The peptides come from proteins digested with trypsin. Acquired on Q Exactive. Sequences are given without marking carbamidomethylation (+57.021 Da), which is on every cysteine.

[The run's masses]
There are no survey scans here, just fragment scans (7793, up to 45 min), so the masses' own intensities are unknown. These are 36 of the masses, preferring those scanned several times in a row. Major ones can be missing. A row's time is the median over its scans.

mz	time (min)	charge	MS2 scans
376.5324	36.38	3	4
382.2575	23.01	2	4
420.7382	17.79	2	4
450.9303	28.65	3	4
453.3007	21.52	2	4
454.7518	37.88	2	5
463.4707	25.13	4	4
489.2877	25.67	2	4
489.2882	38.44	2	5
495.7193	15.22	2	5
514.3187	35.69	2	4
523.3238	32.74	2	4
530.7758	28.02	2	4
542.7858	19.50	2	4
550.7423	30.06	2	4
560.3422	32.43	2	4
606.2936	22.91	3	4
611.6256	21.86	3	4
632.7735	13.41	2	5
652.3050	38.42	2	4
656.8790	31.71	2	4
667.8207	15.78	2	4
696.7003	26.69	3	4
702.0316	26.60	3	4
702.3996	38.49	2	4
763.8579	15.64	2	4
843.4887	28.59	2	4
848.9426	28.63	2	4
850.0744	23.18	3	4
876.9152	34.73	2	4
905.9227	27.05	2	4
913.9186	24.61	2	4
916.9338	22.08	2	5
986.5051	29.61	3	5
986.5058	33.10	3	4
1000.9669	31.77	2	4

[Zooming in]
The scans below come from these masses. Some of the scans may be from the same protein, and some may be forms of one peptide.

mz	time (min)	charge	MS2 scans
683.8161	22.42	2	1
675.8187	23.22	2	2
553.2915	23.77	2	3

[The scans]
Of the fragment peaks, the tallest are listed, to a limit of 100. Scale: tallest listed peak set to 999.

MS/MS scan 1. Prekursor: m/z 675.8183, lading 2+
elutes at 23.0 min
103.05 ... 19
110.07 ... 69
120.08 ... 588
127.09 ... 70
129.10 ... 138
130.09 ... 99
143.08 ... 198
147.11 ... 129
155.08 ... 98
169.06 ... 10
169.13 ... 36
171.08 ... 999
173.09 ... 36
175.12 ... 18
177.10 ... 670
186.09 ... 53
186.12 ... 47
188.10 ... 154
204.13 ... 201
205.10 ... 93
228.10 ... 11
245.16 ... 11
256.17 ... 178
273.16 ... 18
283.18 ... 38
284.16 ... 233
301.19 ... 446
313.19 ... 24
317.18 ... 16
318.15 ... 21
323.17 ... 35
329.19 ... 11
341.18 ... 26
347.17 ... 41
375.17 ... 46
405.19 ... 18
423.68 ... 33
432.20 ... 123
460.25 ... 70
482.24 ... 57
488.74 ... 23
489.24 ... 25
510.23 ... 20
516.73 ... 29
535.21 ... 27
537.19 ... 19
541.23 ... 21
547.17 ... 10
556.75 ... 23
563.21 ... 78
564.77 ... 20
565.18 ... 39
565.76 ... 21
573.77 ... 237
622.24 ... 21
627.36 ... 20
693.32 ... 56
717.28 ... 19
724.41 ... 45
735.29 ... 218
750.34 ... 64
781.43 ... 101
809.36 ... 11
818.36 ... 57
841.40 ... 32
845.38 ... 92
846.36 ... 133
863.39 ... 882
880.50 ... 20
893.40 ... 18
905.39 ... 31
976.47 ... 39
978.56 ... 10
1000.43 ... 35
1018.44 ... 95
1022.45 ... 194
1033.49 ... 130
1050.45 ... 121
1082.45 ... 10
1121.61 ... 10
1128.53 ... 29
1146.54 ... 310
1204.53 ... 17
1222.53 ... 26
Proposed sequence: KMDIMMAEPER
Conf.: fairly high
Close rivals: none in contention
Assignments:
175.12	y1
347.17	a3
375.17	b3
423.68	y7-NH3 2+
432.20	y7 2+
488.74	y8 2+
489.24	y8 2+ isotope
750.34	b6
845.38	y7-H2O
846.36	y7-NH3
863.39	y7
976.47	y8
1204.53	y10-H2O
1222.53	y10

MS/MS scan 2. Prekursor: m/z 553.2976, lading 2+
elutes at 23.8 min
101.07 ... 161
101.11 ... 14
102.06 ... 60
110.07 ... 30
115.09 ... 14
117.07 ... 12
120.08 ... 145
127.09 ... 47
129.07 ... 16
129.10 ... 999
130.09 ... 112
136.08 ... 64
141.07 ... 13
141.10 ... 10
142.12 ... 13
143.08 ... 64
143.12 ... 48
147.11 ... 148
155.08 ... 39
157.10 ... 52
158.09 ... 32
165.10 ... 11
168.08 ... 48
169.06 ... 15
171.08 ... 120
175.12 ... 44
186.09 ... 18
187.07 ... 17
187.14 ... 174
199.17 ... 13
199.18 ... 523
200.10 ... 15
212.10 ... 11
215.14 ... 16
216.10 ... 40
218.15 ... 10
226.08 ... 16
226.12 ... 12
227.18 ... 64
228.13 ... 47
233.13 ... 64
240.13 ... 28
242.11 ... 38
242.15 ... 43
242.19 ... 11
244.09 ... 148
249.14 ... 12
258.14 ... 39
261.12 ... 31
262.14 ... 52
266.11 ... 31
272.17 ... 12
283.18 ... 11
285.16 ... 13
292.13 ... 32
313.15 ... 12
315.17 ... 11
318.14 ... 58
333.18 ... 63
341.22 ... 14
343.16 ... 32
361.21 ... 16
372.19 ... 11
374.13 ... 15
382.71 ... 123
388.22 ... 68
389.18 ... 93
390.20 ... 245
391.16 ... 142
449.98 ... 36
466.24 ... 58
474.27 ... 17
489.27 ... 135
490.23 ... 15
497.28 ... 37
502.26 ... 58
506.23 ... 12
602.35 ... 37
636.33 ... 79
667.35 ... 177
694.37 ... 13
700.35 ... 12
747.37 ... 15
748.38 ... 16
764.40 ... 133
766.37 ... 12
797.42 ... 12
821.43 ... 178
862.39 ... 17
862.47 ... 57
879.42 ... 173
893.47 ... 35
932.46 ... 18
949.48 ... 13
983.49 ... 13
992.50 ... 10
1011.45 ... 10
Proposed sequence: LINEFVGGEK
Conf.: high
Close rivals: none in contention
Assignments:
101.11	imm(K)
102.06	imm(E)
120.08	imm(F)
129.10	y1-H2O
130.09	y1-NH3
147.11	y1
199.18	a2
226.08	int GGE-H2O
227.18	b2
244.09	int GGE
258.14	y2-H2O
315.17	y3-H2O
333.18	y3
341.22	b3
343.16	int VGGE
372.19	y4-H2O
390.20	y4
391.16	int NEF
489.27	y5
490.23	int NEFV
636.33	y6
747.37	y7-H2O
862.39	y8-NH3
879.42	y8
992.50	y9

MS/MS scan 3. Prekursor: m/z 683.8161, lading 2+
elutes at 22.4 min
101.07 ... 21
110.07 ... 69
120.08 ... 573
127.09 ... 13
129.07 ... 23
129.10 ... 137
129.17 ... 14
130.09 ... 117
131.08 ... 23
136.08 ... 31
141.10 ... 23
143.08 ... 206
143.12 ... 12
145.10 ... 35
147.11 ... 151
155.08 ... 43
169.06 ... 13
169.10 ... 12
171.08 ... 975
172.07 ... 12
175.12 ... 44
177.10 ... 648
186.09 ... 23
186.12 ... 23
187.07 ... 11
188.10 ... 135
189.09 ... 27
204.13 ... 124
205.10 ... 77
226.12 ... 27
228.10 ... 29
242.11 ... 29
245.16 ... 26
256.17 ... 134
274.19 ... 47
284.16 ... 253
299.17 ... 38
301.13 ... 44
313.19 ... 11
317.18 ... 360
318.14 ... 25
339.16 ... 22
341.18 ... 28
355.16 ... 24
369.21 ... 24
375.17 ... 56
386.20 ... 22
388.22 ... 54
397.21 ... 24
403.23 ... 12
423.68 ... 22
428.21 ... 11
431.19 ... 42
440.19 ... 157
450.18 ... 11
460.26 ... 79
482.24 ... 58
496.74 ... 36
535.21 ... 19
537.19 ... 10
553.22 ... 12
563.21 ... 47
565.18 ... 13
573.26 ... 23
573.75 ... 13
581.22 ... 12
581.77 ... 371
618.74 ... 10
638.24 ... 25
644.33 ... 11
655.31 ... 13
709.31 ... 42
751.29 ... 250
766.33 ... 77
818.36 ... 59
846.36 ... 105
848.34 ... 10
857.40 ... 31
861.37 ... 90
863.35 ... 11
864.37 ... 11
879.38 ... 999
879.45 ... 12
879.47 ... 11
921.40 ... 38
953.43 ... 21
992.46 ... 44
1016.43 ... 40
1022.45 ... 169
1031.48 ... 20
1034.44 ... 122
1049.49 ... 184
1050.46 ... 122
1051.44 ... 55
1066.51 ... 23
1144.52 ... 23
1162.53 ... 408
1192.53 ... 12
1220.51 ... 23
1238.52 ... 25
Proposed sequence: KMDIMM(+15.99)AEPER
Conf.: very low
Close rivals: KMDIM(+15.99)MAEPER (very low)
The fragments leave the site open.
Assignments (top candidate):
175.12	y1
375.17	b3
431.19	y7-H2O 2+
440.19	y7 2+
496.74	y8 2+
766.33	b6
861.37	y7-H2O
879.38	y7
992.46	y8
1192.53	b10
1220.51	y10-H2O
1238.52	y10

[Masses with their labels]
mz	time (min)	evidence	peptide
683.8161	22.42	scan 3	KMDIMM(+15.99)AEPER (only a guess)
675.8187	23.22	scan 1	KMDIMMAEPER
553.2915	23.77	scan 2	LINEFVGGEK